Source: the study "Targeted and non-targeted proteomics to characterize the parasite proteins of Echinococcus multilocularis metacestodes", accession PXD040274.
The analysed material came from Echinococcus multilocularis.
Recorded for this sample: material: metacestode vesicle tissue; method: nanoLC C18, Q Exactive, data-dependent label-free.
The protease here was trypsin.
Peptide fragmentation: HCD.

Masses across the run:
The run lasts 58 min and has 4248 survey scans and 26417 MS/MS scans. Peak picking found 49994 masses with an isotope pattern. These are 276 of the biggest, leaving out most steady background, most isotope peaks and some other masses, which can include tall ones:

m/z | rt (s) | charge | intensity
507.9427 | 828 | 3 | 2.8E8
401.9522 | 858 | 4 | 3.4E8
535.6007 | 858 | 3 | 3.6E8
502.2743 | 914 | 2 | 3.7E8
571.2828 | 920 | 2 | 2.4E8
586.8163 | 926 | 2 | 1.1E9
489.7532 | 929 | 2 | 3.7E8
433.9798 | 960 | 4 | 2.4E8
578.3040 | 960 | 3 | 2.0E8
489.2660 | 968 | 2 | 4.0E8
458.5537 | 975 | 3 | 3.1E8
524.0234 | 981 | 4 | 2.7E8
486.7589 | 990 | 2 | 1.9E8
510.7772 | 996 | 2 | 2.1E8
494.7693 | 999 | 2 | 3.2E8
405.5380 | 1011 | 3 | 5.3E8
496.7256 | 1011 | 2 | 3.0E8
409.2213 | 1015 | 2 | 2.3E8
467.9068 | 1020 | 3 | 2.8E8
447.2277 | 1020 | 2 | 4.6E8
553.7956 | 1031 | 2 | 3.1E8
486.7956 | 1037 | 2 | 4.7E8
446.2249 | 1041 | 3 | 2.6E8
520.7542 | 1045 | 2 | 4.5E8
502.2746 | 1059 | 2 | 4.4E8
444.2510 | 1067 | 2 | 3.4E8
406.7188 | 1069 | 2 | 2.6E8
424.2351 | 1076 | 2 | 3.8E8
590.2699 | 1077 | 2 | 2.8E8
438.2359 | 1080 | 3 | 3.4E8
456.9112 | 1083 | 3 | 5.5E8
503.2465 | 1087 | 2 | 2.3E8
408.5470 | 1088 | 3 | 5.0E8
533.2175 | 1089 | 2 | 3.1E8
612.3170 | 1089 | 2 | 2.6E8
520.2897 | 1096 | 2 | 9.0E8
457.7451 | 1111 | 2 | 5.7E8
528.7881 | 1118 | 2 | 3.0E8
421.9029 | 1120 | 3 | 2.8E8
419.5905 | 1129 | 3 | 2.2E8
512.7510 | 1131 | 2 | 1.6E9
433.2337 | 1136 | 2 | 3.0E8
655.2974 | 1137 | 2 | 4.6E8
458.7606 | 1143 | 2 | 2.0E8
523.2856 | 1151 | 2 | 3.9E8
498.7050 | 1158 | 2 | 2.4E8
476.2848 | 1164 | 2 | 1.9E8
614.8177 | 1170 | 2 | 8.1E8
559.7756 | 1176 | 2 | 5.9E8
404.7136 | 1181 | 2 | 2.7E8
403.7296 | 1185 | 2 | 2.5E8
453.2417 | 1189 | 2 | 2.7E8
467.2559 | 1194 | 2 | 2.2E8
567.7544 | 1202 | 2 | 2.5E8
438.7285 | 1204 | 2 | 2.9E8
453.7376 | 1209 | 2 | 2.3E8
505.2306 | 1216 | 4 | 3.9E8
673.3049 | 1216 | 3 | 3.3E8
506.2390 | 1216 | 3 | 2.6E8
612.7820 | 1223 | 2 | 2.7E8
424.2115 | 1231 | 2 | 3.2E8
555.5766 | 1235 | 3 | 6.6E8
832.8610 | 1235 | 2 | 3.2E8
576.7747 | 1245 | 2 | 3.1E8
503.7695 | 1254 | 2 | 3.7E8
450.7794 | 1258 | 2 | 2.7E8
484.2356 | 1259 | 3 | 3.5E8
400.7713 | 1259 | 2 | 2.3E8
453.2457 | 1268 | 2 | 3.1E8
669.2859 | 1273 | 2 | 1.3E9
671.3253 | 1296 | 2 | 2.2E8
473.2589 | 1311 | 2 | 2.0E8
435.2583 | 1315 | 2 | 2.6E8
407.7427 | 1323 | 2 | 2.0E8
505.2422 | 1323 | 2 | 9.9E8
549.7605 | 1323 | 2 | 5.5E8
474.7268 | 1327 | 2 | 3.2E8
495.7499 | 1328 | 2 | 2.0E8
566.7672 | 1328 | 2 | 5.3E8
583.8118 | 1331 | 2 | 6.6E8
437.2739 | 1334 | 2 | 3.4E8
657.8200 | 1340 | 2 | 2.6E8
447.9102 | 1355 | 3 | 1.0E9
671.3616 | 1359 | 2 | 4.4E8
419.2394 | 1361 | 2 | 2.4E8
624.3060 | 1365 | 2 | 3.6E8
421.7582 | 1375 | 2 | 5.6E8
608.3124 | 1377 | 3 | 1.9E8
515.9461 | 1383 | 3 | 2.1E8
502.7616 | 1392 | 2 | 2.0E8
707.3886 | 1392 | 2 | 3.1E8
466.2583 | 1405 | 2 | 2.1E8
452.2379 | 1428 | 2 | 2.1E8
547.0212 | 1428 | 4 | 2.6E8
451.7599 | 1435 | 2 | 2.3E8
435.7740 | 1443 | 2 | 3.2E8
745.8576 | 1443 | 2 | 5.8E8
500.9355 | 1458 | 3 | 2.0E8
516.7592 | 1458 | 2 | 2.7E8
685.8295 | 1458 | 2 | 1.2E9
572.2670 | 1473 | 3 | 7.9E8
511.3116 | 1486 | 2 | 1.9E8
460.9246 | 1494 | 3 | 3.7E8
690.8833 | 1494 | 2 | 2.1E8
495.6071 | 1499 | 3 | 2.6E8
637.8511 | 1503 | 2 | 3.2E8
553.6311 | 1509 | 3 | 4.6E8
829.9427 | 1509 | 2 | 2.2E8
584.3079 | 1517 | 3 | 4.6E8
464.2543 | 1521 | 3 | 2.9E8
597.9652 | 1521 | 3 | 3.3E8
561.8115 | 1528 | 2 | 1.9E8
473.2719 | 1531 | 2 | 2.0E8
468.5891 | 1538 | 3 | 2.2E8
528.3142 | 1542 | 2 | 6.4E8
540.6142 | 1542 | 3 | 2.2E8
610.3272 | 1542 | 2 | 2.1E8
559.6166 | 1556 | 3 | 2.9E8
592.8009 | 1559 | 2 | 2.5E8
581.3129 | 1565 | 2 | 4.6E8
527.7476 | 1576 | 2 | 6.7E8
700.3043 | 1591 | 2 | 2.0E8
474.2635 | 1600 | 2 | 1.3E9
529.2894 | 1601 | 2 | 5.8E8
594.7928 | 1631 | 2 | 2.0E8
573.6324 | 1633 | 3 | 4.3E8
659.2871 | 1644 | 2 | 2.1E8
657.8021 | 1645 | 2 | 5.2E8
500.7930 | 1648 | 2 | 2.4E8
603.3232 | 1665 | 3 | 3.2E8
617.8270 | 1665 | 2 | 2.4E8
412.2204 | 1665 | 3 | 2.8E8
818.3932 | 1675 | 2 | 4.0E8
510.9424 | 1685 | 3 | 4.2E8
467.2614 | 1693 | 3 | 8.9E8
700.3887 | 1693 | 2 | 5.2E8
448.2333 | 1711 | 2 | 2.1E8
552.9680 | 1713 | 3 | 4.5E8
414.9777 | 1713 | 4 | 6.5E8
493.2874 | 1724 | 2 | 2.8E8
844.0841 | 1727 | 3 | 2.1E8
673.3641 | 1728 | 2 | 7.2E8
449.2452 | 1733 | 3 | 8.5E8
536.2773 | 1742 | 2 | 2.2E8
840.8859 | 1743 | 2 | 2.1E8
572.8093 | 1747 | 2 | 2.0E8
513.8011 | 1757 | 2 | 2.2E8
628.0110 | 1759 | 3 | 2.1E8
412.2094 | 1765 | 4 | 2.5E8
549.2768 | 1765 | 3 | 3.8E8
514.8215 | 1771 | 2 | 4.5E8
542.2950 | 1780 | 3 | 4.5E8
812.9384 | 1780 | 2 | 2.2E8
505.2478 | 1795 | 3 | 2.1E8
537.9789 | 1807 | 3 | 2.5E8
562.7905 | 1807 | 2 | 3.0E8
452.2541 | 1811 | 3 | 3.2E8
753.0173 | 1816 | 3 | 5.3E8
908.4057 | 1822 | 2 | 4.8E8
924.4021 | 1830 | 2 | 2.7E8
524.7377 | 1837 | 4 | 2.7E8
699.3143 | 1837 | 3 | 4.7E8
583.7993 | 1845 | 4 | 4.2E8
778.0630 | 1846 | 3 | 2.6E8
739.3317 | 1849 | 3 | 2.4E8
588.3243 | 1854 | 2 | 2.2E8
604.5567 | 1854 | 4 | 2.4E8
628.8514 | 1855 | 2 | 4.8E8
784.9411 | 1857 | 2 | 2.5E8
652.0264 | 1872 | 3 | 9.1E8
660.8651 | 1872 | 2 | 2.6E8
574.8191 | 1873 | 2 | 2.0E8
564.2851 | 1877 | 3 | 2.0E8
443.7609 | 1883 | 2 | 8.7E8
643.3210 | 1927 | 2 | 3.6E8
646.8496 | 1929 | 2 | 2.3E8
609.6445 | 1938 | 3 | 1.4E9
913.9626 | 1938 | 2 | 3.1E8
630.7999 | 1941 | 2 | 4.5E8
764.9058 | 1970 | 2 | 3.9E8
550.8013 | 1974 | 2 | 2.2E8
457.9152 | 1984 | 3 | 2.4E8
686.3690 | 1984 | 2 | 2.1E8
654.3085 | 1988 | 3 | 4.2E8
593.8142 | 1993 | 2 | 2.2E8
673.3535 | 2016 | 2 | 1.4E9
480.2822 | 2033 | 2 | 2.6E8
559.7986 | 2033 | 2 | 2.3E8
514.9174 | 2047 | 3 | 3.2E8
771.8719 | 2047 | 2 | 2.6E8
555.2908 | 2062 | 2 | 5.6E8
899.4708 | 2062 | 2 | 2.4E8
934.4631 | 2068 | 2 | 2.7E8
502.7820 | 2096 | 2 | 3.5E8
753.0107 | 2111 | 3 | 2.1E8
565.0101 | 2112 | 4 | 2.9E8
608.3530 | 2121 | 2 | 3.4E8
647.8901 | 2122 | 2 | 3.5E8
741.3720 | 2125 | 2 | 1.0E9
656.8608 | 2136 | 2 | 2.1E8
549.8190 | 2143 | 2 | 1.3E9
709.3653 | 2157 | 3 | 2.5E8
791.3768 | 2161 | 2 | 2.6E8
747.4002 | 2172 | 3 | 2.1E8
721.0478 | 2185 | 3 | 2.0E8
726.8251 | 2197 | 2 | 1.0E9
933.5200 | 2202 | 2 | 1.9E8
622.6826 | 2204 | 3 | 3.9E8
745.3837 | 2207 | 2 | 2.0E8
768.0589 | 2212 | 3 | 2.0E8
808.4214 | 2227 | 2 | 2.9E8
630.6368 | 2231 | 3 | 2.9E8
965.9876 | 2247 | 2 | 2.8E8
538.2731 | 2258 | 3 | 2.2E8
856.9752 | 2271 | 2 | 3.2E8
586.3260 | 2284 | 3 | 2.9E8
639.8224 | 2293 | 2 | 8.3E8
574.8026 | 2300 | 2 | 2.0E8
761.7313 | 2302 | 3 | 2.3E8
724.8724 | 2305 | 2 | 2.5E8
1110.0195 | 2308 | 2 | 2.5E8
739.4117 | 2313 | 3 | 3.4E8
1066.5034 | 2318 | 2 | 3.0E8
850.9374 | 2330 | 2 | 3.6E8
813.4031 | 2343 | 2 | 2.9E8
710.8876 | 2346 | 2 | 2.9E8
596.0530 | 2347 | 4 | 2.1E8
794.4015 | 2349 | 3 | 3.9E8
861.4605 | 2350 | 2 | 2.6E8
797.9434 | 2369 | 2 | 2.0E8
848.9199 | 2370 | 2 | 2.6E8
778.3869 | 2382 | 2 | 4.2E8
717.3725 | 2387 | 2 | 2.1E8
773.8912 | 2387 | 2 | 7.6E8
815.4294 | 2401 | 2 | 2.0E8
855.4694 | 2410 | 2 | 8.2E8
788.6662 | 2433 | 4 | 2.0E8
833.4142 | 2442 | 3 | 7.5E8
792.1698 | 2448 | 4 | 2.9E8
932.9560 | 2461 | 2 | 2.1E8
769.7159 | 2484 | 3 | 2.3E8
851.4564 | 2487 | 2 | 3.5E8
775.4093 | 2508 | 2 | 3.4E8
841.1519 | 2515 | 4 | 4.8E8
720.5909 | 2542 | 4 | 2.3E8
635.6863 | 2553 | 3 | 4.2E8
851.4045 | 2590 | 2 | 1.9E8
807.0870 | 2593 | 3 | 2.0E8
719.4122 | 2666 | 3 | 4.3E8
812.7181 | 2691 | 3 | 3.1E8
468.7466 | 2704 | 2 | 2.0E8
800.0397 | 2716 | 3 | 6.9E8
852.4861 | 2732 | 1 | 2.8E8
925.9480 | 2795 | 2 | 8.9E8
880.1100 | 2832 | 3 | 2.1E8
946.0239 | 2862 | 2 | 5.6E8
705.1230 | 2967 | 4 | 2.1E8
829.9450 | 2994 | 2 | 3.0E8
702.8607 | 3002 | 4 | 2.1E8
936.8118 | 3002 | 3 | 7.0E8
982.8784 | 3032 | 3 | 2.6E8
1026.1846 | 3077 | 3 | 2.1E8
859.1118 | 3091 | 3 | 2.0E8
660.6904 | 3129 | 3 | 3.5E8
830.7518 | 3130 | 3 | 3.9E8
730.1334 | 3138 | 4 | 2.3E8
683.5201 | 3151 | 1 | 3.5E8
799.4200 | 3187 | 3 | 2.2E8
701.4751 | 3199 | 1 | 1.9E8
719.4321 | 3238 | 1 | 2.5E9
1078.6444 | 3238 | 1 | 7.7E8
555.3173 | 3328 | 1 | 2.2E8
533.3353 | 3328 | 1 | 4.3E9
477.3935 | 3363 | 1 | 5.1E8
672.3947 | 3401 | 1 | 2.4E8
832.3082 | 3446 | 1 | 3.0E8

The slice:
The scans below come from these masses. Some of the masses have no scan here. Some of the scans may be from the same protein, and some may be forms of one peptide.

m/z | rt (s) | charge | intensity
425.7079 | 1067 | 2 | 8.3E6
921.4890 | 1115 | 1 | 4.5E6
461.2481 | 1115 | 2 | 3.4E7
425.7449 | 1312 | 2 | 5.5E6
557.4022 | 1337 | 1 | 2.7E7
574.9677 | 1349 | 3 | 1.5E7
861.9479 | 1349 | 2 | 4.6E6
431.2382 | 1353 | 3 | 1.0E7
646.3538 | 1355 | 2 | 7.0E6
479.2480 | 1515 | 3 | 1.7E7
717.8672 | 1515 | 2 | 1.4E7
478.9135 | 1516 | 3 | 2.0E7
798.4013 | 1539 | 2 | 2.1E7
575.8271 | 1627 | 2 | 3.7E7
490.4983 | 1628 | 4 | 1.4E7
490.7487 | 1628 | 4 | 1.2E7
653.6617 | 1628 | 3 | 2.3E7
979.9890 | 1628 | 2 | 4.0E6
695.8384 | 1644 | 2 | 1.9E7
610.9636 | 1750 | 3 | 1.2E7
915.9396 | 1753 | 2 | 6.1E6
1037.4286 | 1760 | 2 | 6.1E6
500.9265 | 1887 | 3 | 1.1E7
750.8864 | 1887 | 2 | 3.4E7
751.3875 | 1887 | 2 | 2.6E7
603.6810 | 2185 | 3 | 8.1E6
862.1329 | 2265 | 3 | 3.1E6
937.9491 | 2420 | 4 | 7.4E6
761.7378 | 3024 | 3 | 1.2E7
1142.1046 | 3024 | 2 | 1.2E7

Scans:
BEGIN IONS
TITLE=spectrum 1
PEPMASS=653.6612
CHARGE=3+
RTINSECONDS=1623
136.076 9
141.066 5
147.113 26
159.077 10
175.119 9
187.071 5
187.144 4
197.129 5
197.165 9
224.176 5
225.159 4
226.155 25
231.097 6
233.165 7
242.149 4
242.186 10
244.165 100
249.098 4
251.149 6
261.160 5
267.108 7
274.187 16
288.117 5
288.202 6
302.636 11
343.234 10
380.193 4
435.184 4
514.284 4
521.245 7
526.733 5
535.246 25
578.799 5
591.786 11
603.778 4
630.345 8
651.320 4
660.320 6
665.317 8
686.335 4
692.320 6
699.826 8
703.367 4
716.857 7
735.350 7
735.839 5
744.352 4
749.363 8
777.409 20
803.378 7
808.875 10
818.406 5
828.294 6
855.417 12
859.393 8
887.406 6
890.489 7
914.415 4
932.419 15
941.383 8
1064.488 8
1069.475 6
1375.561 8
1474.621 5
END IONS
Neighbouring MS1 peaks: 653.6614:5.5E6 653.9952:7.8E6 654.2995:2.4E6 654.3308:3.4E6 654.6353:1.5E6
Sequences that fit:
* KLTEESDEHLFSAEVPK, probability 99%
Source protein: Endoplasmin (EmuJ_001043900, A0A068YD70)
Peaks accounted for:
y2: 244.165
y1: 147.113
y2-H2O: 226.155
b9²⁺: 535.246
y7: 777.409
b8: 932.419
b10²⁺: 591.786
int(SA): 159.077
b14²⁺: 808.875
b3: 343.234
b2: 242.186
y15²⁺: 859.393
b11²⁺: 665.317
b12-H2O²⁺: 699.826
y6: 630.345
b13-H2O²⁺: 735.350
b7: 803.378
int(EH): 267.108
int(LF-CO): 233.165
y8: 890.489
int(TE): 231.097
b9: 1069.475
int(HL): 251.149
int(SAE): 288.117
int(LF): 261.160
int(SA-H2O): 141.066
int(VP): 197.129
b13-NH3²⁺: 735.839
b9-NH3²⁺: 526.733
b2-H2O: 224.176
y10²⁺: 578.799
b13²⁺: 744.352
int(FSAE): 435.184
b2-NH3: 225.159
b8-H2O: 914.415
int(EH-H2O): 249.098
int(EHL): 380.193
y9²⁺: 514.284

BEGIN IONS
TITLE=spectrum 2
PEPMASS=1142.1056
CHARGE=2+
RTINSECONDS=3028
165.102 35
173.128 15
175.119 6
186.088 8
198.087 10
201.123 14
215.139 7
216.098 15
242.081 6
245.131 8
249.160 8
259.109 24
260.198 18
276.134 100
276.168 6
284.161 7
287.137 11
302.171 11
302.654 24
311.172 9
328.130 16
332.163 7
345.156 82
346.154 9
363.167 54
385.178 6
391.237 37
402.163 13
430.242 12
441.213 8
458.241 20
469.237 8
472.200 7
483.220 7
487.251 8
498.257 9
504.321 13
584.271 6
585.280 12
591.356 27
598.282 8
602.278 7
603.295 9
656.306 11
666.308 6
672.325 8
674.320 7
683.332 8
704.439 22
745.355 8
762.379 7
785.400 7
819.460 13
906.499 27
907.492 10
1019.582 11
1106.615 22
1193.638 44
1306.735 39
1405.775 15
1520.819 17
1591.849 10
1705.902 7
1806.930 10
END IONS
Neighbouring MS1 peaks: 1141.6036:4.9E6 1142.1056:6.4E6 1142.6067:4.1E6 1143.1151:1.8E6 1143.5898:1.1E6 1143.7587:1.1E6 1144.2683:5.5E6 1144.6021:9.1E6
Sequences that fit:
* FQSITNADVLSSLSDLSIMIK at M+1, probability 99%
Source protein: Endoplasmin (EmuJ_001043900, A0A068YD70)
Peaks accounted for:
b2: 276.134
b3-H2O: 345.156
b3: 363.167
y11: 1193.638
y12: 1306.735
y3: 391.237
y5: 591.356
y8: 906.499
b2-NH3: 259.109
y6: 704.439
y10: 1106.615
b4-H2O: 458.241
y2: 260.198
y14: 1520.819
int(QS): 216.098
y13: 1405.775
int(SI-CO): 173.128
int(SI): 201.123
int(TNAD): 402.163
y4: 504.321
y7: 819.460
int(TNA): 287.137
int(SIT): 302.171
y9: 1019.582
int(QS-H2O): 198.087
y17: 1806.930
y15: 1591.849
int(NA): 186.088
b7-NH3: 745.355
int(IM): 245.131
int(SIT-H2O): 284.161
b6-NH3: 674.320
y16: 1705.902
int(IT): 215.139
int(SIM): 332.163
b7: 762.379

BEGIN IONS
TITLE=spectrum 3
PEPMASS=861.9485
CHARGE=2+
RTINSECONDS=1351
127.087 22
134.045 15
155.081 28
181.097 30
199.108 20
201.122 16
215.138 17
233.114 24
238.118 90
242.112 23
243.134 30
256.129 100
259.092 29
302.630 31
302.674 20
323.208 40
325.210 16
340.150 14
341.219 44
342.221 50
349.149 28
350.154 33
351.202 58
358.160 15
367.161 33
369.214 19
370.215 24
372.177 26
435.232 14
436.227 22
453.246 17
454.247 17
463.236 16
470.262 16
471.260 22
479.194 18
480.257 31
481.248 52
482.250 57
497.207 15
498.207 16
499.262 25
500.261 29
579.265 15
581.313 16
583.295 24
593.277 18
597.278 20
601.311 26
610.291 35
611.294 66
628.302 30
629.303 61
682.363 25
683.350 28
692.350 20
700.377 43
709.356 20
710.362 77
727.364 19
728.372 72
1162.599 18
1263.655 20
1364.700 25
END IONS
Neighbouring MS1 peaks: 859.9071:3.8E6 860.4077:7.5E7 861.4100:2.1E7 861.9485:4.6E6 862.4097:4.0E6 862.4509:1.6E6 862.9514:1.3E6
Sequences that fit:
* ASTVTTSDLTNESLRK, probability 60%
Source protein: Endoplasmin (EmuJ_001043900, A0A068YD70), if the peptide is right
Peaks accounted for:
y12: 1364.700
b3-H2O: 242.112
y11: 1263.655
y10: 1162.599

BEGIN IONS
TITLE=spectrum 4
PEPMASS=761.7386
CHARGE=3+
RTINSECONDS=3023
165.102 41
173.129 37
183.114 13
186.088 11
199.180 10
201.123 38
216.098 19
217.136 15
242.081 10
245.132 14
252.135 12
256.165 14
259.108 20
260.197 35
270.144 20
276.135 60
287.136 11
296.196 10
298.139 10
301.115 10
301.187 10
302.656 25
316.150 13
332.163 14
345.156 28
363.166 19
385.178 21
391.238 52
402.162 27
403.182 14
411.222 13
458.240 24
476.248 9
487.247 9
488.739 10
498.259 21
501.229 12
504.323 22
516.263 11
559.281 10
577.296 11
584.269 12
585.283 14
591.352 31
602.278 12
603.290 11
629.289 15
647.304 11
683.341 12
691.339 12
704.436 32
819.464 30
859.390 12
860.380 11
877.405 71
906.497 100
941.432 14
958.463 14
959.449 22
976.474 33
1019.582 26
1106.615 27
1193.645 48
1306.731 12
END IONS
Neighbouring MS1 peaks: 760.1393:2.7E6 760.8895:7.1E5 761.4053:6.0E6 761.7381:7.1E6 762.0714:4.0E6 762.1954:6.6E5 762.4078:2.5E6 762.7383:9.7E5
Sequences that fit:
* FQSITNADVLSSLSDLSIMIK at M+1, probability 99%
Source protein: Endoplasmin (EmuJ_001043900, A0A068YD70)
Peaks accounted for:
y8: 906.497
b8: 877.405
b2: 276.135
y3: 391.238
y11: 1193.645
int(SI): 201.123
int(SI-CO): 173.129
y2: 260.197
b9: 976.474
y6: 704.436
y5: 591.352
y7: 819.464
b3-H2O: 345.156
y10: 1106.615
int(TNAD): 402.162
y9: 1019.582
b4-H2O: 458.240
y4: 504.323
b9-NH3: 959.449
b2-NH3: 259.108
b3: 363.166
int(QS): 216.098
int(IM-CO): 217.136
int(SLSD): 403.182
int(SIM): 332.163
int(IM): 245.132
b9-H2O: 958.463
int(LSD): 316.150
int(SI-H2O): 183.114
y12: 1306.731
b8-H2O: 859.390
b6: 691.339
int(TNA): 287.136
int(NA): 186.088
b5: 577.296
b8-NH3: 860.380
int(NAD): 301.115
int(LSD-H2O): 298.139
b4: 476.248

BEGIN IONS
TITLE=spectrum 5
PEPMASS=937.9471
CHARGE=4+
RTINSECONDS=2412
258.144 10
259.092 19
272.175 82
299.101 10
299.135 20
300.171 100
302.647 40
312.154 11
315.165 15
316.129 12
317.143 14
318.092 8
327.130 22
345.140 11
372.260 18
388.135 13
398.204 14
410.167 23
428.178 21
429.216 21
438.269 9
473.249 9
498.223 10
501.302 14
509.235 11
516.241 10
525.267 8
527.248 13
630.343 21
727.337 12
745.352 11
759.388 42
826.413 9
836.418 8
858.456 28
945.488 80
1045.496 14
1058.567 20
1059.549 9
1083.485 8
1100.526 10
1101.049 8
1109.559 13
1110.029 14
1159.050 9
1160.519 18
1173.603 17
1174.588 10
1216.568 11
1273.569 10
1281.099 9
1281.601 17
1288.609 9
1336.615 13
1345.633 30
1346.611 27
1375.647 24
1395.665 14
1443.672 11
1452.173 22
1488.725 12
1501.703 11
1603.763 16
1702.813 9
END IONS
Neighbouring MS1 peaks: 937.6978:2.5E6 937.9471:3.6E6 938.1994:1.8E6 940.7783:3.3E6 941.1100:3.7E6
Sequences that fit:
* LWESQTVNVEEDVEEEKVDLSDDISVEEEKPK at M+2, probability 98%
Source protein: Endoplasmin (EmuJ_001043900, A0A068YD70)
Peaks accounted for:
b2: 300.171
a2: 272.175
y8: 945.488
y6: 759.388
y23²⁺: 1345.633
y7: 858.456
y12: 1375.647
y25²⁺: 1452.173
int(ESQ-H2O): 327.130
b3: 429.216
y5: 630.343
int(SQT-H2O): 299.135
y9: 1058.567
int(EE): 259.092
y3: 372.260
y22²⁺ isotope: 1281.601
y10: 1173.603
y14: 1603.763
int(TVN): 315.165
int(SQT): 317.143
y4: 501.302
int(EEE): 388.135
b23-NH3²⁺: 1336.615
int(WE): 316.129
b6-H2O: 727.337
y13: 1488.725
y26²⁺: 1501.703
y21²⁺: 1216.568
int(ESQ): 345.140
b6: 745.352
y25-NH3²⁺: 1443.672
b4: 516.241
int(EK): 258.144
y19-H2O²⁺: 1100.526
y15: 1702.813
y11: 1288.609
b7-H2O: 826.413
y20²⁺: 1159.050
y8²⁺: 473.249
y22²⁺: 1281.099
int(SDD): 318.092

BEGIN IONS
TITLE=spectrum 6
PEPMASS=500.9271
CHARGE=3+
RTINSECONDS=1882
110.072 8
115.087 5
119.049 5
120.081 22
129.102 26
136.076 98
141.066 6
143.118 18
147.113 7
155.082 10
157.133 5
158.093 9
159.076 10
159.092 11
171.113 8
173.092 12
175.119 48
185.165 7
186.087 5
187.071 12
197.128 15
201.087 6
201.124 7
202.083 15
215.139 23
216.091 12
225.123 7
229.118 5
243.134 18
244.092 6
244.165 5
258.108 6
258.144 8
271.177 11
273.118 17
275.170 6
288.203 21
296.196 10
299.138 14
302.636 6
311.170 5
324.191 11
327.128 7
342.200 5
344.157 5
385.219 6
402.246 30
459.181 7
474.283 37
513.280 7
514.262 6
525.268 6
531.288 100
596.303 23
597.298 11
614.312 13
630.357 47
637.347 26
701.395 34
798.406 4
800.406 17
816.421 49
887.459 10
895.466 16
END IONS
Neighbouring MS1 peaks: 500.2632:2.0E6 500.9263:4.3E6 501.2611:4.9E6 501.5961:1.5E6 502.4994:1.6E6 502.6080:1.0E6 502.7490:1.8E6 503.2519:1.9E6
Sequences that fit:
* ELVSNAADAVENIR, probability 99%
Source protein: Endoplasmin (EmuJ_001043900, A0A068YD70)
Peaks accounted for:
y4: 531.288
y7: 816.421
y1: 175.119
y5: 630.357
y6: 701.395
y3: 402.246
b6-H2O: 596.303
a2: 215.139
y2: 288.203
int(AV-CO): 143.118
b2: 243.134
int(SNA): 273.118
int(SN): 202.083
b6: 614.312
int(AD): 187.071
b3-H2O: 324.191
y2-NH3: 271.177
int(AD-CO): 159.076
y8: 887.459
y1-NH3: 158.093
int(AV): 171.113
b2-H2O: 225.123
y4-H2O: 513.280
int(VE-CO): 201.124
b5-H2O: 525.268
int(AAD): 258.108
int(EN): 244.092
y4-NH3: 514.262
y3-NH3: 385.219
int(NA): 186.087
int(SNAA): 344.157
b3: 342.200
int(VE): 229.118
y7-H2O: 798.406

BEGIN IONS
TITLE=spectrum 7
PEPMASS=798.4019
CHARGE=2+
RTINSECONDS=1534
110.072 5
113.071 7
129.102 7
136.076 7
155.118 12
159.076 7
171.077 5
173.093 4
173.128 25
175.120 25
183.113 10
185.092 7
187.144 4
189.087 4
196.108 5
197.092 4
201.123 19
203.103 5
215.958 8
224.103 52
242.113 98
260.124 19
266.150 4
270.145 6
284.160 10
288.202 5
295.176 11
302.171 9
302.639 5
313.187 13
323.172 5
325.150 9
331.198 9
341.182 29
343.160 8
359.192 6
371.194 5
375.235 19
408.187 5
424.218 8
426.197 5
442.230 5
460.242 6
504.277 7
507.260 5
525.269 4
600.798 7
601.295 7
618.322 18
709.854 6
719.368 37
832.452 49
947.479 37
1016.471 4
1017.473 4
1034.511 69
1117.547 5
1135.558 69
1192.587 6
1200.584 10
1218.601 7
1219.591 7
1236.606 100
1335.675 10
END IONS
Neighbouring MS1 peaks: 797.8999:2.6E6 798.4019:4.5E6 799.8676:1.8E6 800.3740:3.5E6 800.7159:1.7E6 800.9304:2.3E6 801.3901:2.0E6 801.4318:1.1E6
Sequences that fit:
* ASTVTTSDLTNESLR at M+1, probability 99%
Source protein: Endoplasmin (EmuJ_001043900, A0A068YD70)
Peaks accounted for:
y11: 1236.606
b3-H2O: 242.113
y9: 1034.511
y10: 1135.558
y7: 832.452
y8: 947.479
y6: 719.368
b4-H2O: 341.182
int(TV-CO): 173.128
y1: 175.120
int(TV): 201.123
y3: 375.235
b3: 260.124
y5: 618.322
y12: 1335.675
int(TVT-H2O): 284.160
int(TV-H2O): 183.113
a4: 331.198
int(TVT): 302.171
y5-NH3: 601.295
y4: 504.277
int(TT-H2O): 185.092
b2: 159.076
y11-H2O: 1218.601
b4: 359.192
b5: 460.242
y13-H2O²⁺: 709.854
int(ST-H2O): 171.077
y2: 288.202
b5-H2O: 442.230
int(TT): 203.103
y10-H2O: 1117.547
int(ST): 189.087

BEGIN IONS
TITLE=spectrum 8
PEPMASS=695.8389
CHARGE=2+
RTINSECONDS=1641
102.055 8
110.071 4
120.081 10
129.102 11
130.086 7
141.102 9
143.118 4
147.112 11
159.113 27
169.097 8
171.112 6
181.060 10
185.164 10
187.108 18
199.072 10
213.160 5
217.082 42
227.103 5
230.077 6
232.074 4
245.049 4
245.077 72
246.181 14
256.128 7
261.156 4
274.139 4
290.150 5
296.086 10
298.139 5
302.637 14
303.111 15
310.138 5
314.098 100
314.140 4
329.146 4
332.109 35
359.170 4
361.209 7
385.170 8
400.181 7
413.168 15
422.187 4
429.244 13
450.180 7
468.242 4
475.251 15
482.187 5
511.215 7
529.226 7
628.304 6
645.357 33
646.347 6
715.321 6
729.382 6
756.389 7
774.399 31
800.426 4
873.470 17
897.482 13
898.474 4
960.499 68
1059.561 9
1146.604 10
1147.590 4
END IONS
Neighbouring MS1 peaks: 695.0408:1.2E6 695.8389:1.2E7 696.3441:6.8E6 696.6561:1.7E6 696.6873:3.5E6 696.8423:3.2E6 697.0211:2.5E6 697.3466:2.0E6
Sequences that fit:
* DESVSVEGLNDVK, probability 99%
Source protein: Endoplasmin (EmuJ_001043900, A0A068YD70)
Peaks accounted for:
b3-H2O: 314.098
b2: 245.077
y9: 960.499
a2: 217.082
b3: 332.109
y6: 645.357
y7: 774.399
int(SV-CO): 159.113
int(SV): 187.108
y8: 873.470
b4-H2O: 413.168
y4: 475.251
y2: 246.181
y1: 147.112
y1-H2O: 129.102
y11: 1146.604
y10: 1059.561
imm(E): 102.055
int(SV-H2O): 169.097
int(GLND): 400.181
y3: 361.209
y7-H2O: 756.389
int(SVS-H2O): 256.128
y1-NH3: 130.086
int(GL): 171.112
int(ND): 230.077
int(SVS): 274.139
int(NDV): 329.146
int(GL-CO): 143.118

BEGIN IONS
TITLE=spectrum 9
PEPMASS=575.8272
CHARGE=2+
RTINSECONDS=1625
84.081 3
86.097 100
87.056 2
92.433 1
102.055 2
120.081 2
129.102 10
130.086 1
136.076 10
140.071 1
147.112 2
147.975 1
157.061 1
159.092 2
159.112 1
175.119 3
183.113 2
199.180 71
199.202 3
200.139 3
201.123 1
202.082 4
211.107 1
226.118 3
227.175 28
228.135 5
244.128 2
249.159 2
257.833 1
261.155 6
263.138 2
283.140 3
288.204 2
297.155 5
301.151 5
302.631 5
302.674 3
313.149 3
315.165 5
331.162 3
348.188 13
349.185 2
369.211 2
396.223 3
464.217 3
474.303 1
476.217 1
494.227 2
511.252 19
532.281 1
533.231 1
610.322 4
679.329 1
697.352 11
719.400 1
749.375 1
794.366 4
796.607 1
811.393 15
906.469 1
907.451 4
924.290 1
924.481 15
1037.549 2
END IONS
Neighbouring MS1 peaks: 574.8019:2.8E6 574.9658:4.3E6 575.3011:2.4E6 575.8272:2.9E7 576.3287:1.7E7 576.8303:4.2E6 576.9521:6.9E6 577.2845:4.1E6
Sequences that fit:
* LIINSVYSNK, probability 99%
Source protein: Endoplasmin (EmuJ_001043900, A0A068YD70)
Peaks accounted for:
imm(L/I): 86.097
a2: 199.180
b2: 227.175
y4: 511.252
y8: 924.481
y7: 811.393
y3: 348.188
y6: 697.352
imm(Y): 136.076
y1-H2O: 129.102
y2: 261.155
int(NSV): 301.151
int(IN): 228.135
int(INS): 315.165
y5-NH3²⁺: 297.155
y8-NH3: 907.451
int(NS): 202.082
y7-NH3: 794.366
y5: 610.322
y3-NH3: 331.162
int(NSVY): 464.217
int(IN-CO): 200.139
int(NSV-H2O): 283.140
imm(K-NH3): 84.081
y4-NH3: 494.227
y1: 147.112
y2-NH3: 244.128
y6²⁺: 349.185
imm(N): 87.056
y9: 1037.549
int(VY): 263.138
y1-NH3: 130.086
y8-H2O: 906.469
y6-H2O: 679.329

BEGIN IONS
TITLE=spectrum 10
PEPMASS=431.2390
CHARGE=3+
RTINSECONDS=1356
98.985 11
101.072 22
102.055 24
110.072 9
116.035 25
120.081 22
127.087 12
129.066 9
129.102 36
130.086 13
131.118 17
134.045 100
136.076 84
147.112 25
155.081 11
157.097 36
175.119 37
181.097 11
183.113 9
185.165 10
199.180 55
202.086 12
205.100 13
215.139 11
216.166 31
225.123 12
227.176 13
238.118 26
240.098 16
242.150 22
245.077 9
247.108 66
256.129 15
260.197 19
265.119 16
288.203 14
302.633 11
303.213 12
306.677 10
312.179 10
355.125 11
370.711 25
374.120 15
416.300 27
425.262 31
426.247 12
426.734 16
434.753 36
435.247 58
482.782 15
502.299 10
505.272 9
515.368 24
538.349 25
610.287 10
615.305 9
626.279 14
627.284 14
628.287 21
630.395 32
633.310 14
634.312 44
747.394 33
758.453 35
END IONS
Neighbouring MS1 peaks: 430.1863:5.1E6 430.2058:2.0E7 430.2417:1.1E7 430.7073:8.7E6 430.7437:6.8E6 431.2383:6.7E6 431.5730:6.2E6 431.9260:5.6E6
Sequences that fit:
* EYLQQDVLRK, probability 99%
Source protein: Endoplasmin (EmuJ_001043900, A0A068YD70)
Peaks accounted for:
imm(Y): 136.076
y7-NH3²⁺: 435.247
y7-H2O²⁺: 434.753
y1-H2O: 129.102
y6: 758.453
y5: 630.395
y3: 416.300
y1: 147.112
a1: 102.055
y4: 515.368
imm(Q): 101.072
a2: 265.119
y1-NH3: 130.086
y2: 303.213

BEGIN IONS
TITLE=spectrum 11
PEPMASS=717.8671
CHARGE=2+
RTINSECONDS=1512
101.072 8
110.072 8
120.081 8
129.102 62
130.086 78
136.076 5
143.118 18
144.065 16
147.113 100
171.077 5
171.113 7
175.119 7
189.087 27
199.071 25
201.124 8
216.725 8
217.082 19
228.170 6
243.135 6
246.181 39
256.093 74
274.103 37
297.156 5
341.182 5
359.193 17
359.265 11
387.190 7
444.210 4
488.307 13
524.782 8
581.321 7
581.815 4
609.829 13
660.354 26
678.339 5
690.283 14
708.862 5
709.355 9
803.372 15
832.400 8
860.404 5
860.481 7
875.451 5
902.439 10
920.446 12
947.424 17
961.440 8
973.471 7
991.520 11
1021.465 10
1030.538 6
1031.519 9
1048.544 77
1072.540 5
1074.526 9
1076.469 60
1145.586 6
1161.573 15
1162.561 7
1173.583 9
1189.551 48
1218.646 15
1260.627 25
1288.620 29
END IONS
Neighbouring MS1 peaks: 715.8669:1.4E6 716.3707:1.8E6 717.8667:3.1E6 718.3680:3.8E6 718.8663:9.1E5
Sequences that fit:
* DTGIGMTRDELVK, probability 99%
Source protein: Endoplasmin (EmuJ_001043900, A0A068YD70)
Peaks accounted for:
y1: 147.113
y1-NH3: 130.086
y9: 1048.544
b3-H2O: 256.093
y1-H2O: 129.102
b10: 1076.469
b11: 1189.551
y2: 246.181
b3: 274.103
b12: 1288.620
a2: 189.087
y12²⁺: 660.354
a12: 1260.627
b2-H2O: 199.071
b2: 217.082
int(GI-CO): 143.118
b9: 947.424
a4: 359.193
y11: 1218.646
y11²⁺: 609.829
y4: 488.307
y3: 359.265
y8: 991.520
y9-NH3: 1031.519
prec-NH3²⁺: 709.355
b8: 832.400
y9²⁺: 524.782
y7: 860.481
b4: 387.190
int(GI): 171.113
y10²⁺: 581.321
y9-H2O: 1030.538
y2-H2O: 228.170
int(EL): 243.135
prec-H2O²⁺: 708.862
b5: 444.210

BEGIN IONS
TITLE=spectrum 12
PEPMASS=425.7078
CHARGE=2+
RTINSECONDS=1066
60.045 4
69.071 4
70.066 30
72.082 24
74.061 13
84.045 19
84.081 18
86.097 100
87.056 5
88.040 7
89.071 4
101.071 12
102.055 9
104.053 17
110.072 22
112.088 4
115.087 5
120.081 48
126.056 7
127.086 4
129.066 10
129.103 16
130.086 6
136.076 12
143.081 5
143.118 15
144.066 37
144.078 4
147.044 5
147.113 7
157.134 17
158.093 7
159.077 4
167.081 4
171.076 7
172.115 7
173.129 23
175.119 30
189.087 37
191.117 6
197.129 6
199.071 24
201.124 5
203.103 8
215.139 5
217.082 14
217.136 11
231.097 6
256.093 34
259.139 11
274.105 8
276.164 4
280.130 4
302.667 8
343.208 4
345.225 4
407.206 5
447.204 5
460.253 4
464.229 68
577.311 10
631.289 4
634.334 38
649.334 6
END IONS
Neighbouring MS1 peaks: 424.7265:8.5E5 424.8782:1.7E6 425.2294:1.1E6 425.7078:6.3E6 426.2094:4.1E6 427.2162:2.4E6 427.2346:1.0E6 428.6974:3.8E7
Against scan 11, this peptide measures about 584.32 Da lighter. Shared peaks include that scan's b2 and b3. Moved by the same mass: that scan's y7 to 276.164 (y2 here), y8 to 407.206 (y3 here), y9 to 464.229 (y4 here), y11 to 634.334 (y6 here).
Sequences that fit:
* DTGIGMTR, probability 99%
Source protein: Endoplasmin (EmuJ_001043900, A0A068YD70)
Peaks accounted for:
imm(L/I): 86.097
y4: 464.229
y6: 634.334
a2: 189.087
b3-H2O: 256.093
y1: 175.119
b2-H2O: 199.071
imm(M): 104.053
b2: 217.082
imm(T): 74.061
y2-NH3: 259.139
y5: 577.311
b3: 274.105
a1: 88.040
y1-NH3: 158.093
y3: 407.206
y4-NH3: 447.204
int(TG): 159.077
imm(R-NH3): 112.088
y2: 276.164

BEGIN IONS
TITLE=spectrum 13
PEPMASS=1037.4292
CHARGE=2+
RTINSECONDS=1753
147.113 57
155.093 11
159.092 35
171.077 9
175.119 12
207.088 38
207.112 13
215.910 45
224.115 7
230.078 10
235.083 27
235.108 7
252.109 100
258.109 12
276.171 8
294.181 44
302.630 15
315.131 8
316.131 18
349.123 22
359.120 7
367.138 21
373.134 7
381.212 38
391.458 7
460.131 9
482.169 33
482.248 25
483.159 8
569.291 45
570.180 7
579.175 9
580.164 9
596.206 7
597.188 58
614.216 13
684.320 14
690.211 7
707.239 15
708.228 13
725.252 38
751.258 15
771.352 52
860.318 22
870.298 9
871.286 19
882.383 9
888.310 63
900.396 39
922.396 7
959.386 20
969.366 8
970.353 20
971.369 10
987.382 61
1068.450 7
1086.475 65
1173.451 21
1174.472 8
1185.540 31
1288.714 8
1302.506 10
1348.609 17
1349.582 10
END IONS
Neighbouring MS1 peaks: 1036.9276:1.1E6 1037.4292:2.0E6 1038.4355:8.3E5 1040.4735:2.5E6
Sequences that fit:
* HNDDDQYVWESDSTSFK at M+1, probability 99%
Source protein: Endoplasmin (EmuJ_001043900, A0A068YD70)
Peaks accounted for:
b2: 252.109
y9: 1086.475
b7: 888.310
b8: 987.382
b5: 597.188
y1: 147.113
y7: 771.352
y5: 569.291
y2: 294.181
y8: 900.396
b6: 725.252
y3: 381.212
imm(W): 159.092
b4: 482.169
y10: 1185.540
b2-NH3: 235.083
a7: 860.318
b3-H2O: 349.123
b9: 1173.451
b3: 367.138
b8-NH3: 970.353
y16-H2O²⁺: 959.386
b7-NH3: 871.286
int(WE): 316.131
y11: 1348.609
b6-H2O: 707.239
y6: 684.320
int(SF-CO): 207.112
b6-NH3: 708.228
b10: 1302.506
int(ND): 230.078
b7-H2O: 870.298
b5-H2O: 579.175
b5-NH3: 580.164
y8-H2O: 882.383
int(NDDD): 460.131
y2-H2O: 276.171
b8-H2O: 969.366
int(DDQ): 359.120
a2: 224.115
y9-H2O: 1068.450
int(SF): 235.108

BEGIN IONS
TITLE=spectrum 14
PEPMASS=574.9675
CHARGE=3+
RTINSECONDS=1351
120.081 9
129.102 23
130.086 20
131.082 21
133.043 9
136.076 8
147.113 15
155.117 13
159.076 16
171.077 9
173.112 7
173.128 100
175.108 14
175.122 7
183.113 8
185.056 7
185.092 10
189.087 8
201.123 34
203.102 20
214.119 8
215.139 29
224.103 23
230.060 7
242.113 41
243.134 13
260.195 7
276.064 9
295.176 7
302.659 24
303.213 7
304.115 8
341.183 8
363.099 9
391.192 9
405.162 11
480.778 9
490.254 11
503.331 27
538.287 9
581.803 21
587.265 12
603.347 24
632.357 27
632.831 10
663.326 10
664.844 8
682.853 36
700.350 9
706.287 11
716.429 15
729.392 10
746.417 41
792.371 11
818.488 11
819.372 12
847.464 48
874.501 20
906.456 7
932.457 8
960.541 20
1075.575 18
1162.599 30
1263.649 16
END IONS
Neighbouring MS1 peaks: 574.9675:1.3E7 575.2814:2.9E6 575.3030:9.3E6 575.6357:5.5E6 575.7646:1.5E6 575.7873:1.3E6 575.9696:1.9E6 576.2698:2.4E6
Sequences that fit:
* ASTVTTSDLTNESLRK, probability 99%
Source protein: Endoplasmin (EmuJ_001043900, A0A068YD70)
Peaks accounted for:
y7: 847.464
y6: 746.417
b3-H2O: 242.113
y12²⁺: 682.853
y10: 1162.599
y4: 503.331
y1-H2O: 129.102
a2: 131.082
y10²⁺: 581.803
y8: 960.541
y1-NH3: 130.086
y9: 1075.575
b2: 159.076
y11: 1263.649
y1: 147.113
int(TTSD): 405.162
y6-NH3: 729.392
y8²⁺: 480.778
y9²⁺: 538.287
int(TSD): 304.115
b4-H2O: 341.183
y2: 303.213

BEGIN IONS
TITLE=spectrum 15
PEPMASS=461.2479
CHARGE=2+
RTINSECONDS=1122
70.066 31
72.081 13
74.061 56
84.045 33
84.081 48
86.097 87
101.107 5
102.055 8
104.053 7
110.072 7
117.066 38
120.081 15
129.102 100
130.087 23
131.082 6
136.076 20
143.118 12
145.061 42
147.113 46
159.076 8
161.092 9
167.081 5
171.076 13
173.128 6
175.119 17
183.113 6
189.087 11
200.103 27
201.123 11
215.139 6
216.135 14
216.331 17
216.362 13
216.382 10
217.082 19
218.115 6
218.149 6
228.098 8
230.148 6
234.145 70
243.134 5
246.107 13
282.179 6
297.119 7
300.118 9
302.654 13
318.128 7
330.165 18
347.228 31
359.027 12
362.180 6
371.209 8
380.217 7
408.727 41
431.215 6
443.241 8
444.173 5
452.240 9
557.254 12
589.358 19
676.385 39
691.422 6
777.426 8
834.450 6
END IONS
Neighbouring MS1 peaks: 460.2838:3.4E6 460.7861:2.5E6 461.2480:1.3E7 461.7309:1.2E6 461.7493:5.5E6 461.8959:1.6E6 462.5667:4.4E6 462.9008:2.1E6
Sequences that fit:
* SGTSELLSK, probability 99%
Source protein: Endoplasmin (EmuJ_001043900, A0A068YD70)
Peaks accounted for:
y1-H2O: 129.102
imm(L/I): 86.097
y2: 234.145
imm(T): 74.061
imm(K-NH3): 84.081
y1: 147.113
b2: 145.061
y8-H2O²⁺: 408.727
y6: 676.385
a2: 117.066
imm(E-H2O): 84.045
y3: 347.228
y1-NH3: 130.087
int(SE): 217.082
y5: 589.358
int(SEL): 330.165
y2-H2O: 216.135
int(TS-H2O): 171.076
b3: 246.107
b6-H2O: 557.254
int(LS): 201.123
int(TS): 189.087
prec-H2O²⁺: 452.240
int(TS-CO): 161.092
int(TSE-H2O): 300.118
y7: 777.426
b3-H2O: 228.098
imm(E): 102.055
int(GT): 159.076
int(TSE): 318.128
y7-H2O²⁺: 380.217
int(LS-CO): 173.128
int(GT-CO): 131.082
int(LS-H2O): 183.113
int(TSEL): 431.215
int(EL-CO): 215.139
y8: 834.450
a3: 218.115
b5-H2O: 444.173
imm(K): 101.107
int(EL): 243.134

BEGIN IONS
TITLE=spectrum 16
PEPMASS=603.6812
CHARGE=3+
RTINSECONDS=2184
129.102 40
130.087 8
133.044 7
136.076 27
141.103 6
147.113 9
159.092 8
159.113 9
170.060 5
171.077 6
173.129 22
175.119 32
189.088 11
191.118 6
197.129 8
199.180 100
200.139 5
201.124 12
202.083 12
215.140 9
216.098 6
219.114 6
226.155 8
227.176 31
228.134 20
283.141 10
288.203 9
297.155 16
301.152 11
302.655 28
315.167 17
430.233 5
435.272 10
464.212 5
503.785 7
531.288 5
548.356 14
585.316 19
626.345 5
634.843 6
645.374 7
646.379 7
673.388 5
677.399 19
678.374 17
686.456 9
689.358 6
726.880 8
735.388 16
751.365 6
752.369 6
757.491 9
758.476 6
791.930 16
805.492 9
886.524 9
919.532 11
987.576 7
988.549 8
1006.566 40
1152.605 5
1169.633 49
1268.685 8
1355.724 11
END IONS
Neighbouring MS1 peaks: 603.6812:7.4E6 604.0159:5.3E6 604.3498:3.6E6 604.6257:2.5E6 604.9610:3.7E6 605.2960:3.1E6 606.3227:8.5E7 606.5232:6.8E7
Against scan 9, the neutral mass is about 658.38 Da heavier. Recurring here: that scan's b2. Shifted by that mass: that scan's y1 to 805.492 (y6 here), y2 to 919.532 (y7 here), y3 to 1006.566 (y8 here), y4 to 1169.633 (y9 here), y5 to 1268.685 (y10 here).
Sequences that fit:
* LIINSVYSNKEIFLR, probability 99%
Source protein: Endoplasmin (EmuJ_001043900, A0A068YD70)
Peaks accounted for:
a2: 199.180
y9: 1169.633
y8: 1006.566
y1: 175.119
b2: 227.176
imm(Y): 136.076
int(IN): 228.134
y9²⁺: 585.316
y5: 677.399
y11²⁺: 678.374
int(INS): 315.167
y13²⁺: 791.930
int(INS-H2O): 297.155
y12²⁺: 735.388
y4: 548.356
int(NS): 202.083
y7: 919.532
y11: 1355.724
int(NSV): 301.152
y3: 435.272
int(NSV-H2O): 283.141
y2: 288.203
y6: 805.492
y12-NH3²⁺: 726.880
y8-H2O: 988.549
y10: 1268.685
y8²⁺: 503.785
y10²⁺: 634.843
y10-NH3²⁺: 626.345
y9-NH3: 1152.605
int(IN-CO): 200.139
int(NSVY): 464.212

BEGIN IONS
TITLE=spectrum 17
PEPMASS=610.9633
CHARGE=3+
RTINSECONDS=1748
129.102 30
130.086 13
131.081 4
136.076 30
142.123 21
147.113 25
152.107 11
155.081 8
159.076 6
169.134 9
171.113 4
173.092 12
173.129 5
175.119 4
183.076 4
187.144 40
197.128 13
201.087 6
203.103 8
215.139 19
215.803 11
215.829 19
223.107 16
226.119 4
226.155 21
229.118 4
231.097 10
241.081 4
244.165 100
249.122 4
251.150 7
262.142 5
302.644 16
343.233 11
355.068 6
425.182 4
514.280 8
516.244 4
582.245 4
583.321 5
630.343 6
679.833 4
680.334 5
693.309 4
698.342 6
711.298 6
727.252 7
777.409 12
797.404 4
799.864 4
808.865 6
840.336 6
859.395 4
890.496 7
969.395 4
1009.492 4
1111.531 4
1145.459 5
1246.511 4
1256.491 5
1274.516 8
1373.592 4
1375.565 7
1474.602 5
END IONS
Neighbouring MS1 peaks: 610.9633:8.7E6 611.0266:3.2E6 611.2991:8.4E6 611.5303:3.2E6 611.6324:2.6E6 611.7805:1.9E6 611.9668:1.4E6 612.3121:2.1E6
Compared with scan 1, this peptide measures about 128.09 Da lighter. Shared peaks include that scan's y1, y2, y6, y7, y8, y9²⁺ and y15²⁺. Shifted by that mass: that scan's b3 to 215.139 (b2 here).
Sequences that fit:
* LTEESDEHLFSAEVPK, probability 99%
Source protein: Endoplasmin (EmuJ_001043900, A0A068YD70)
Peaks accounted for:
y2: 244.165
a2: 187.144
y1-H2O: 129.102
y1: 147.113
y2-H2O: 226.155
b2: 215.139
b2-H2O: 197.128
y1-NH3: 130.086
int(AE-CO): 173.092
y7: 777.409
y3: 343.233
int(TE): 231.097
int(TE-CO): 203.103
y9²⁺: 514.280
y8: 890.496
int(HL): 251.150
int(SA): 159.076
y6: 630.343
int(AE): 201.087
y14²⁺: 808.865
y12²⁺ isotope: 680.334
y12²⁺: 679.833
y15²⁺: 859.395
int(AE-H2O): 183.076
y14-H2O²⁺: 799.864
int(SA-CO): 131.081
int(EV): 229.118

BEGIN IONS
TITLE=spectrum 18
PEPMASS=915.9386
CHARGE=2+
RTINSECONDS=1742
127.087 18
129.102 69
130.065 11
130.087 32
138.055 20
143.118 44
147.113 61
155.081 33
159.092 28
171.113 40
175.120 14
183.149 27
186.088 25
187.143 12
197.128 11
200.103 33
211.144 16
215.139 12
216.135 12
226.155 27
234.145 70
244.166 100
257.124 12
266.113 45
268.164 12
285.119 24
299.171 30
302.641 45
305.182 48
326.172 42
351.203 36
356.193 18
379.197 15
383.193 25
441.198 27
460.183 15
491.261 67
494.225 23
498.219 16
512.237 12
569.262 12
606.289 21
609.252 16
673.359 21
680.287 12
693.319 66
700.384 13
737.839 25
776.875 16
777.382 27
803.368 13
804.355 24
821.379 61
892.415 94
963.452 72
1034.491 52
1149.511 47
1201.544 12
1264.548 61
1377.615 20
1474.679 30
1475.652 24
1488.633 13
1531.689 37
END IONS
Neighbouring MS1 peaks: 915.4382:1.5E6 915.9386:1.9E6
Same neutral mass as scan 17, in a different charge state and at about the same time. The peaks in common include that scan's b2, y1 and y2.
Sequences that fit:
* LTEESDEHLFSAEVPK, probability 90%
Source protein: Endoplasmin (EmuJ_001043900, A0A068YD70)
Peaks accounted for:
y2: 244.166
y1-H2O: 129.102
y1: 147.113
b3-H2O: 326.172
y1-NH3: 130.087
y2-H2O: 226.155
b13: 1488.633
b2: 215.139
b10: 1201.544
a2: 187.143
b2-H2O: 197.128

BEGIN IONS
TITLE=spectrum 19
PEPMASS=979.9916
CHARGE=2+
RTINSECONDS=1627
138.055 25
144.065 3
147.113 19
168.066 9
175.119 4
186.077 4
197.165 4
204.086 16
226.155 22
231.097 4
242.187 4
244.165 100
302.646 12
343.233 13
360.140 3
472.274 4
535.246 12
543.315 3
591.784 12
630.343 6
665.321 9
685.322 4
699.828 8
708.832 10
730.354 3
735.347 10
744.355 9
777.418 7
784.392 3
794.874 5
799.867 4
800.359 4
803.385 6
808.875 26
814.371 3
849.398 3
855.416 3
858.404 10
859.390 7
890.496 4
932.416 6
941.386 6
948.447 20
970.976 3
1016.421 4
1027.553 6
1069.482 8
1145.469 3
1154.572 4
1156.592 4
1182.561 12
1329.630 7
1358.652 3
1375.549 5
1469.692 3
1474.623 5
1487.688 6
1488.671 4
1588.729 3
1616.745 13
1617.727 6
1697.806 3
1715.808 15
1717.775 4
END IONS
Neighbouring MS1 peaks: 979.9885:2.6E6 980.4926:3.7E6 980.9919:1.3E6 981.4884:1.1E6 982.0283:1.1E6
The same neutral mass as scan 1, at another charge and at about the same time. The peaks in common include that scan's b13²⁺, b14²⁺, y1, y2, y6, y7, y8 and y15²⁺.
Sequences that fit:
* KLTEESDEHLFSAEVPK, probability 99%
Source protein: Endoplasmin (EmuJ_001043900, A0A068YD70)
Peaks accounted for:
y2: 244.165
b14²⁺: 808.875
y2-H2O: 226.155
y1: 147.113
b15: 1715.808
b14: 1616.745
b3: 343.233
b9²⁺: 535.246
b10²⁺: 591.784
b10: 1182.561
b15²⁺: 858.404
b13-H2O²⁺: 735.347
b12²⁺: 708.832
b11²⁺: 665.321
b13²⁺: 744.355
b9: 1069.482
b12-H2O²⁺: 699.828
b11: 1329.630
y15²⁺: 859.390
y7: 777.418
b7: 803.385
b13: 1487.688
y6: 630.343
b8: 932.416
y9: 1027.553
b14-NH3²⁺: 800.359
b2: 242.187
b4: 472.274
y15: 1717.775
b14-H2O²⁺: 799.867
a10: 1154.572
y10: 1156.592
int(TE): 231.097
y8: 890.496
b15-H2O²⁺: 849.398
y12: 1358.652
y5: 543.315
int(TEE): 360.140
prec-H2O²⁺: 970.976
b13-H2O: 1469.692
b15-H2O: 1697.806

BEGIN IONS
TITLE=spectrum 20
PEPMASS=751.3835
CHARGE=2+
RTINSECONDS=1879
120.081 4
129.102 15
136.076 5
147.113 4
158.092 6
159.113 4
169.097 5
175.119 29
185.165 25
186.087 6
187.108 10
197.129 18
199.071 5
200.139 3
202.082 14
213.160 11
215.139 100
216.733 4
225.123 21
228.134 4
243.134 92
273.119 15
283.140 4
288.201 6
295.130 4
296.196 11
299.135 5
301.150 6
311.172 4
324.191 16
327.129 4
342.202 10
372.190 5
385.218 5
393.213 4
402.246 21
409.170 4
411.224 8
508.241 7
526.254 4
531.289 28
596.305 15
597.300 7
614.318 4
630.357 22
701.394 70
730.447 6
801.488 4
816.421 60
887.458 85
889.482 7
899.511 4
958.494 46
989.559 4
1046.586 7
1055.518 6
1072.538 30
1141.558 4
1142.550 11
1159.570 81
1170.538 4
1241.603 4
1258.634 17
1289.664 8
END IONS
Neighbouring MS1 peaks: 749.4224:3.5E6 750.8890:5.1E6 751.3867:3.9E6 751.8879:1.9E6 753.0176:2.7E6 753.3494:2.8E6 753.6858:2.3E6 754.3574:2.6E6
Sequences that fit:
* ELVSNAADAVENIR at M+1, probability 90%
Source protein: Endoplasmin (EmuJ_001043900, A0A068YD70)
Peaks accounted for:
a2: 215.139
b2: 243.134
y8: 887.458
y11: 1159.570
y6: 701.394
y7: 816.421
y9: 958.494
y10: 1072.538
y1: 175.119
y4: 531.289
int(LV-CO): 185.165
y5: 630.357
y3: 402.246
b2-H2O: 225.123
y12: 1258.634
b3-H2O: 324.191
b6-H2O: 596.305
int(SNA): 273.119
int(SN): 202.082
y11-NH3: 1142.550
int(LV): 213.160
int(VS): 187.108
b3: 342.202
b4-H2O: 411.224
y2: 288.201
y10-NH3: 1055.518
int(VSN): 301.150
int(NA): 186.087
y1-NH3: 158.092
y3-NH3: 385.218
int(VS-H2O): 169.097
int(VSNA): 372.190
int(VS-CO): 159.113
b6: 614.318
y11-H2O: 1141.558
int(VSN-H2O): 283.140
b5-NH3: 526.254
y12-NH3: 1241.603
int(NI): 228.134
int(NI-CO): 200.139

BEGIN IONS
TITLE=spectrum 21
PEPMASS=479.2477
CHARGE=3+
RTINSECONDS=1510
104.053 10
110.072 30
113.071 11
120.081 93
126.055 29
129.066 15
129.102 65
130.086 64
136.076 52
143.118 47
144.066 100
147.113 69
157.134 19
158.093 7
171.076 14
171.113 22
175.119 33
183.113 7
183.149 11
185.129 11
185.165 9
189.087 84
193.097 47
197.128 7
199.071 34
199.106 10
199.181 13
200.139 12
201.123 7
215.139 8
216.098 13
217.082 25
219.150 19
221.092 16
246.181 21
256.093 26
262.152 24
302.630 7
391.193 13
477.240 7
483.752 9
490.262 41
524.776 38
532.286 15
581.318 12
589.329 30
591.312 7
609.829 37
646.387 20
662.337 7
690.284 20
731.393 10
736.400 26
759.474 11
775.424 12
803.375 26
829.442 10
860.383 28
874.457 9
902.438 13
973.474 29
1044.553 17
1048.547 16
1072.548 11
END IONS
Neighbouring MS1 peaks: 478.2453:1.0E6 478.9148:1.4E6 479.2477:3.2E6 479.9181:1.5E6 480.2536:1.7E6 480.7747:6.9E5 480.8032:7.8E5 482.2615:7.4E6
Sequences that fit:
* DTGIGMTRDELVK at M+1, probability 90%
Source protein: Endoplasmin (EmuJ_001043900, A0A068YD70)
Peaks accounted for:
a2: 189.087
y1: 147.113
y1-H2O: 129.102
y1-NH3: 130.086
y9²⁺: 524.776
y11²⁺: 609.829
b2-H2O: 199.071
b3-H2O: 256.093
b2: 217.082
y2: 246.181
y9: 1048.547
y10²⁺: 581.318
imm(M): 104.053

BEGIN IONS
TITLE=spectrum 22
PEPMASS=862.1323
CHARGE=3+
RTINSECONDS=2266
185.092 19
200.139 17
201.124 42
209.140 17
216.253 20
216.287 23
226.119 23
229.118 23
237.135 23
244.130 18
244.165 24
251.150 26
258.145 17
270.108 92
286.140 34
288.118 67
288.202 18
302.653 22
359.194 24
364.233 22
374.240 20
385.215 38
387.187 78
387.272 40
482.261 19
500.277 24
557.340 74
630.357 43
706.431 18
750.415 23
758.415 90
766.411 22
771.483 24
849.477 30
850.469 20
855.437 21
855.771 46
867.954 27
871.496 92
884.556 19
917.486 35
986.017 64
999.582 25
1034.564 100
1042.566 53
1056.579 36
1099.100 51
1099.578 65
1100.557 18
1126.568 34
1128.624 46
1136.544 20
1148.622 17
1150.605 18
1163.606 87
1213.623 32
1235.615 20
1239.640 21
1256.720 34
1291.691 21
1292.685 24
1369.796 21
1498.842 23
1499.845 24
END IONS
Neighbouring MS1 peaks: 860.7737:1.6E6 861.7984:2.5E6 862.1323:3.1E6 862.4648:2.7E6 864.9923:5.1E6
Sequences that fit:
* GTEVILHVKDEAKEYLQQDVLR at M+1, probability 99%
Source protein: Endoplasmin (EmuJ_001043900, A0A068YD70)
Peaks accounted for:
y8: 1034.564
b3-H2O: 270.108
y7: 871.496
y6: 758.415
y9: 1163.606
b4: 387.187
b3: 288.118
y16²⁺: 986.017
y17²⁺: 1042.566
y18²⁺: 1099.100
y5: 630.357
int(EV-CO): 201.124
y3: 387.272
y15²⁺: 917.486
b8: 849.477
y14²⁺: 867.954
int(LH): 251.150
a4: 359.194
b12: 1292.685
b5: 500.277
b7: 750.415
int(EV): 229.118
int(HV): 237.135
b14-H2O²⁺: 766.411
int(ILH): 364.233
y10: 1291.691
b5-H2O: 482.261
int(KD): 244.130
y2: 288.202
int(KE): 258.145
int(HV-CO): 209.140
int(AK): 200.139
y19²⁺: 1148.622

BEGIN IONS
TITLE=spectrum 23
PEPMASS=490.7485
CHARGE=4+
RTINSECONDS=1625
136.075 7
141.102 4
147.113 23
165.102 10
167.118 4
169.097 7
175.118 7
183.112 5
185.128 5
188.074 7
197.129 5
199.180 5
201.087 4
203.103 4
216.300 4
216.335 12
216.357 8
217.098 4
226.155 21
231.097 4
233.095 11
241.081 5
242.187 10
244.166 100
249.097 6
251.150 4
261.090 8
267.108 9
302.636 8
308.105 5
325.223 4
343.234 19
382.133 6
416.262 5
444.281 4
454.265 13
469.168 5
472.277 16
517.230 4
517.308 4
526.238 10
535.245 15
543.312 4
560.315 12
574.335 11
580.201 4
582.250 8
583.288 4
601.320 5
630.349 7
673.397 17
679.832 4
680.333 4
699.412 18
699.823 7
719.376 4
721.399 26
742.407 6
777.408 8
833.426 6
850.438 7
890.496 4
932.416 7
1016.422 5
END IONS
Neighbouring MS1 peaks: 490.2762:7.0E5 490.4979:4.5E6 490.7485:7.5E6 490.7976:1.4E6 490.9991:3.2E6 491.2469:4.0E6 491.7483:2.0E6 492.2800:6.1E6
Sequences that fit:
* KLTEESDEHLFSAEVPK at M+1, probability 99%
Source protein: Endoplasmin (EmuJ_001043900, A0A068YD70)
Peaks accounted for:
y2: 244.166
y1: 147.113
y2-H2O: 226.155
b3: 343.234
b4: 472.277
b9²⁺: 535.245
b4-H2O: 454.265
b2: 242.187
b9-H2O²⁺: 526.238
int(EH): 267.108
y7: 777.408
b12-H2O²⁺: 699.823
y6: 630.349
b8: 932.416
int(DEH): 382.133
int(EH-H2O): 249.097
int(SDEH): 469.168
b5: 601.320
int(VP): 197.129
int(TE-CO): 203.103
int(AE): 201.087
int(TE): 231.097
y8: 890.496
int(HL): 251.150
y5: 543.312
y12²⁺ isotope: 680.333
b3-H2O: 325.223
a4: 444.281
y12²⁺: 679.832

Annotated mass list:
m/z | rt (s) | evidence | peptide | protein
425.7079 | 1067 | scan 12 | DTGIGMTR | Endoplasmin (A0A068YD70)
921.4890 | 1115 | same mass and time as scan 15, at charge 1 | SGTSELLSK | Endoplasmin (A0A068YD70)
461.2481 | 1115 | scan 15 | SGTSELLSK | Endoplasmin (A0A068YD70)
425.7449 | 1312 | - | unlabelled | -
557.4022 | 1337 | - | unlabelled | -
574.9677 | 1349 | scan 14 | ASTVTTSDLTNESLRK | Endoplasmin (A0A068YD70)
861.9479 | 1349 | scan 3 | ASTVTTSDLTNESLRK (uncertain) | Endoplasmin (A0A068YD70), if the peptide is right
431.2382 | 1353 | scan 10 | EYLQQDVLRK | Endoplasmin (A0A068YD70)
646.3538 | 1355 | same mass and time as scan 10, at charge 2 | EYLQQDVLRK | Endoplasmin (A0A068YD70)
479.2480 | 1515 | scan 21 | DTGIGMTRDELVK at M+1 | Endoplasmin (A0A068YD70)
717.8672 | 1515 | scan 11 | DTGIGMTRDELVK | Endoplasmin (A0A068YD70)
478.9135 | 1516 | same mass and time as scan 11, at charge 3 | DTGIGMTRDELVK | Endoplasmin (A0A068YD70)
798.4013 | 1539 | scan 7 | ASTVTTSDLTNESLR at M+1 | Endoplasmin (A0A068YD70)
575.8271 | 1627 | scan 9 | LIINSVYSNK | Endoplasmin (A0A068YD70)
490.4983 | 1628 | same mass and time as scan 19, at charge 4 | KLTEESDEHLFSAEVPK | Endoplasmin (A0A068YD70)
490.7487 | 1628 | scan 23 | KLTEESDEHLFSAEVPK at M+1 | Endoplasmin (A0A068YD70)
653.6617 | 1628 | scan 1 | KLTEESDEHLFSAEVPK | Endoplasmin (A0A068YD70)
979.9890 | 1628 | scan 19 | KLTEESDEHLFSAEVPK | Endoplasmin (A0A068YD70)
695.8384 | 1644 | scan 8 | DESVSVEGLNDVK | Endoplasmin (A0A068YD70)
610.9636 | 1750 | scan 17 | LTEESDEHLFSAEVPK | Endoplasmin (A0A068YD70)
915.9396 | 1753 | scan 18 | LTEESDEHLFSAEVPK | Endoplasmin (A0A068YD70)
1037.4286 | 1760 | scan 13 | HNDDDQYVWESDSTSFK at M+1 | Endoplasmin (A0A068YD70)
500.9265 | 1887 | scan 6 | ELVSNAADAVENIR | Endoplasmin (A0A068YD70)
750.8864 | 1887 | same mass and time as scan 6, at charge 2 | ELVSNAADAVENIR | Endoplasmin (A0A068YD70)
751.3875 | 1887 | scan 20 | ELVSNAADAVENIR at M+1 | Endoplasmin (A0A068YD70)
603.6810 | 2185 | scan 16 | LIINSVYSNKEIFLR | Endoplasmin (A0A068YD70)
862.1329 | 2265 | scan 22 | GTEVILHVKDEAKEYLQQDVLR at M+1 | Endoplasmin (A0A068YD70)
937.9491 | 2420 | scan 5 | LWESQTVNVEEDVEEEKVDLSDDISVEEEKPK at M+2 | Endoplasmin (A0A068YD70)
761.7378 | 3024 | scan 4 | FQSITNADVLSSLSDLSIMIK at M+1 | Endoplasmin (A0A068YD70)
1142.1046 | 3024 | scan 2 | FQSITNADVLSSLSDLSIMIK at M+1 | Endoplasmin (A0A068YD70)

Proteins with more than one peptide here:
- Scans 1, 2, 4, 5, 6, 7, 8, 9, 10, 11, 12, 13, 14, 15, 16, 17, 18, 19, 20, 21, 22 and 23: 16 peptides of Endoplasmin (EmuJ_001043900, A0A068YD70). These scans cover residues 26-70, 74-123, 135-147, 155-163, 199-215, 228-250 and 265-296 of its 752 residues. Scan 3 may belong here too.